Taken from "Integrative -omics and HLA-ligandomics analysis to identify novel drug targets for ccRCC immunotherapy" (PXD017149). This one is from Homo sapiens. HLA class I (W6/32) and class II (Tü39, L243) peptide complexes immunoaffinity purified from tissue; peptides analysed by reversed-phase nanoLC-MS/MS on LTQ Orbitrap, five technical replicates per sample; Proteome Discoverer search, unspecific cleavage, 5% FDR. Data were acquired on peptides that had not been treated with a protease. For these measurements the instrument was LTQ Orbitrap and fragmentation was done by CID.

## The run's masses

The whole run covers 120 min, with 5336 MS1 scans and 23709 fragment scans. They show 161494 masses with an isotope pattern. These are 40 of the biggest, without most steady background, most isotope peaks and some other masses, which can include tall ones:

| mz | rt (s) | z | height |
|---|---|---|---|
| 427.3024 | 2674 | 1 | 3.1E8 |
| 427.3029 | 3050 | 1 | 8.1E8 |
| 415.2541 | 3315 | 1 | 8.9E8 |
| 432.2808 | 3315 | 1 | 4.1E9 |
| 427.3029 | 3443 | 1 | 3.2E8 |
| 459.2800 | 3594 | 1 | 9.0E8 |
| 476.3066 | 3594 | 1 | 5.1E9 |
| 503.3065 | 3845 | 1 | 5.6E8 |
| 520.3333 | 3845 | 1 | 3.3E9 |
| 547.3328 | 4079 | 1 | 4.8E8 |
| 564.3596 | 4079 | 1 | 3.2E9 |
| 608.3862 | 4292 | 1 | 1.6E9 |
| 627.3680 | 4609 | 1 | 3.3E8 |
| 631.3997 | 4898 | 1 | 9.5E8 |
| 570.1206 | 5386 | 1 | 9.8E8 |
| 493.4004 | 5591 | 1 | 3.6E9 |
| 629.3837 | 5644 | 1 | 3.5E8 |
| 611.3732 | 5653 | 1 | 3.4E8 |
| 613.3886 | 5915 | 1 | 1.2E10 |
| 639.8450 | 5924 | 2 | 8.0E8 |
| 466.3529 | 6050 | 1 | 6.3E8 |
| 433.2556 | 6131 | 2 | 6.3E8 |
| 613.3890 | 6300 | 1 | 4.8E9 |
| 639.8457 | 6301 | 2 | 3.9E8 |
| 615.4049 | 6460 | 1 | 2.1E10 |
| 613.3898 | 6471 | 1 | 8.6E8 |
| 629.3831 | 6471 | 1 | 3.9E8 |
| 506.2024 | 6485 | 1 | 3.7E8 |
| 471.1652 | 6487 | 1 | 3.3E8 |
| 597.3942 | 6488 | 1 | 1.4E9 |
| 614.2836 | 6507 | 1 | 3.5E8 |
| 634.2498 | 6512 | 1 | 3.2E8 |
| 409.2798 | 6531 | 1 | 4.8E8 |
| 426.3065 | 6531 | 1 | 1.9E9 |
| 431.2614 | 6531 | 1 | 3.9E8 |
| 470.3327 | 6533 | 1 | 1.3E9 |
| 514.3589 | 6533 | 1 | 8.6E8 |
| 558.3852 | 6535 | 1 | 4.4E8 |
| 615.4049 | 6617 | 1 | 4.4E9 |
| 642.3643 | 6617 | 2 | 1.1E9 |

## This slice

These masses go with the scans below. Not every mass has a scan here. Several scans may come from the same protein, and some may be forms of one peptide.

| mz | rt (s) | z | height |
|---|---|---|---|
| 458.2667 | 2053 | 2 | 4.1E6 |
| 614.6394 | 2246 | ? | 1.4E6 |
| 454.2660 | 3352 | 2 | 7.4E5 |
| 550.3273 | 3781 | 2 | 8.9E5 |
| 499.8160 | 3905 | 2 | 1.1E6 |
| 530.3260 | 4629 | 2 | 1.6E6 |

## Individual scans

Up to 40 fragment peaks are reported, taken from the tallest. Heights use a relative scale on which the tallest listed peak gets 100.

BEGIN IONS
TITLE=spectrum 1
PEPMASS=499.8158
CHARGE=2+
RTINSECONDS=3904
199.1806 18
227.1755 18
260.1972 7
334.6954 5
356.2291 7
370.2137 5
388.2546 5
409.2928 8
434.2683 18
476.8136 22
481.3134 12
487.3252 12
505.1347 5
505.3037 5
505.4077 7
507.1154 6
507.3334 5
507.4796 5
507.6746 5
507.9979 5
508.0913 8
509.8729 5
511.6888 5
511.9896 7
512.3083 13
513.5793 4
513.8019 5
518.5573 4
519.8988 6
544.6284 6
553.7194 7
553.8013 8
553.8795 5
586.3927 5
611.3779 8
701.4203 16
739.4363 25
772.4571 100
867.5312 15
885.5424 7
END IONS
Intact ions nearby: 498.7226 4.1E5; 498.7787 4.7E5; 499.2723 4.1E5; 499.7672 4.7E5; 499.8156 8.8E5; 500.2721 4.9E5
Ion assignments: 199.1806: a2, 227.1755: b2, 260.1972: y2, 356.2291: int. VQK, 388.2546: y3, 434.2683: b8 2+, 487.3252: y4, 512.3083: b5, 586.3927: y5, 611.3779: b6, 701.4203: y6, 739.4363: b7, 772.4571: y7, 867.5312: b8, 885.5424: y8
Possible identities:
#1 ILADVVQKL, 99%

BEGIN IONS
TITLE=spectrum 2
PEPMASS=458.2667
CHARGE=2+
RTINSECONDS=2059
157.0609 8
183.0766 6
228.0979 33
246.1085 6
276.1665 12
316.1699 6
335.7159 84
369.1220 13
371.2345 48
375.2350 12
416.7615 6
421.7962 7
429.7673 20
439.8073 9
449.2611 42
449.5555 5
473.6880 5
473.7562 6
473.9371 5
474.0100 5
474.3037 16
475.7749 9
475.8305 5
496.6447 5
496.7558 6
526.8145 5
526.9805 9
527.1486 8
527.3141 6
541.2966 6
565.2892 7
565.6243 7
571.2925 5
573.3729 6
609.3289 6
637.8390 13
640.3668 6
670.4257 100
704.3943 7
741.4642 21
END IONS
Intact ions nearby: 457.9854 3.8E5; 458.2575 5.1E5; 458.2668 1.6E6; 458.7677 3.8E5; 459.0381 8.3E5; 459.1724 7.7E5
Ion assignments: 157.0609: b2-H2O, 228.0979: b3-H2O, 246.1085: b3, 276.1665: y2, 335.7159: y6 2+, 371.2345: y7 2+, 375.2350: y3, 449.2611: parent-H2O 2+, 474.3037: y4, 541.2966: b6, 573.3729: y5, 640.3668: b7, 670.4257: y6, 741.4642: y7
Possible identities:
#1 SSAPVVVTR, 99%

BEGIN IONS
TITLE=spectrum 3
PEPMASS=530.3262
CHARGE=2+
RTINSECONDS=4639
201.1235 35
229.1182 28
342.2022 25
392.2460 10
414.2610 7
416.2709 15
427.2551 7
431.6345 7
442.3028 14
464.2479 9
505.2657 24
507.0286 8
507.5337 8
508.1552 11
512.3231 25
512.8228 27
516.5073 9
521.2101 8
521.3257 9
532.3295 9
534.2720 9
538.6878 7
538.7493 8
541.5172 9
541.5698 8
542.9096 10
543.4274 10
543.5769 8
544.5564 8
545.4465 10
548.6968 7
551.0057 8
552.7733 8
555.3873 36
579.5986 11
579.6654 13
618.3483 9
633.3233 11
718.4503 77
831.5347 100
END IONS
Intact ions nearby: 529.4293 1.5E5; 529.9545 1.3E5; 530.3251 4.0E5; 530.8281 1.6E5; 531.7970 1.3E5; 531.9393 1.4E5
Ion assignments: 201.1235: a2, 229.1182: b2, 342.2022: b3, 416.2709: y7 2+, 442.3028: y4, 505.2657: b4, 521.3257: parent-H2O 2+, 555.3873: y5, 618.3483: b5, 718.4503: y6, 831.5347: y7
Possible identities:
#1 DILYIPVVK, 98%

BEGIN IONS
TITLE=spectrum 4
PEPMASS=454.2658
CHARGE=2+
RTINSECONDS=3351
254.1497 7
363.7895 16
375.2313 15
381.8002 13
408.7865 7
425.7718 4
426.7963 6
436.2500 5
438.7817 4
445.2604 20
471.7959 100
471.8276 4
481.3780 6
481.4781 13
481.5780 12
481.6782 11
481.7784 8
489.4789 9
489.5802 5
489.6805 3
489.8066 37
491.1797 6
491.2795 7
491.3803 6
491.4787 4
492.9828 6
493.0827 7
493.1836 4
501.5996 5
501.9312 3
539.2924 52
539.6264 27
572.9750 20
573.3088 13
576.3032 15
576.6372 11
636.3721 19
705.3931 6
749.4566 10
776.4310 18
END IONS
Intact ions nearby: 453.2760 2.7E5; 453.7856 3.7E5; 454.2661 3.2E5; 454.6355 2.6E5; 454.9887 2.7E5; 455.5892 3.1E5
Ion assignments: 254.1497: b3-H2O, 375.2313: y7 2+, 445.2604: parent-H2O 2+, 636.3721: y6, 705.3931: b7, 749.4566: y7, 776.4310: b8
Possible identities:
#1 GTIGKFTAL, 95%
#2 TGLGKTFIA, 5%
Another sequence also explains some of the peaks.

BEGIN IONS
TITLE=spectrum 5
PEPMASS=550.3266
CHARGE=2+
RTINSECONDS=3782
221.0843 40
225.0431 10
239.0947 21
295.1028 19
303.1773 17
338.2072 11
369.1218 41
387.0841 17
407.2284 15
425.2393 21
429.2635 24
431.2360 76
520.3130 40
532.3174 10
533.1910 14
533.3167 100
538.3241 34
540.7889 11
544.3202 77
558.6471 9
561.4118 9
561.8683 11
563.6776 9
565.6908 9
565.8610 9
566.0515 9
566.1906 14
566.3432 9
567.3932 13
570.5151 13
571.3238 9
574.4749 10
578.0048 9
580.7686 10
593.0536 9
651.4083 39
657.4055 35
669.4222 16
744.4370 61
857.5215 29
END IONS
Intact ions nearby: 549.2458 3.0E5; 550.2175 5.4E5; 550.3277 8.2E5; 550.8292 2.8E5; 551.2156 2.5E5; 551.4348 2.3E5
Ion assignments: 303.1773: y2, 338.2072: b3-H2O, 425.2393: b4-H2O, 429.2635: y7 2+, 431.2360: y3, 538.3241: b5-H2O, 544.3202: y4, 651.4083: b6-H2O, 657.4055: y5, 669.4222: b6, 744.4370: y6, 857.5215: y7
Possible identities:
#1 EILSLIQQR, 99%

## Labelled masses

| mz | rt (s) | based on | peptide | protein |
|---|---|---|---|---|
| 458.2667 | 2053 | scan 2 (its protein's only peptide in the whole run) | SSAPVVVTR | FOXK1 (rests on one peptide) |
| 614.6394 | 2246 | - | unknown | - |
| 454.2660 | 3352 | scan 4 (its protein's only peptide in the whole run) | GTIGKFTAL | SLC23A1 (rests on one peptide) |
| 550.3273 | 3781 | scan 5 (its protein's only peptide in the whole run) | EILSLIQQR | EXOC3L2 (rests on one peptide) |
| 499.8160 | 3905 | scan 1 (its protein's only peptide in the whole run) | ILADVVQKL | AOX1 (rests on one peptide) |
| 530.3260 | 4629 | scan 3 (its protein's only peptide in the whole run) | DILYIPVVK | GK3 (or a close relative) (rests on one peptide) |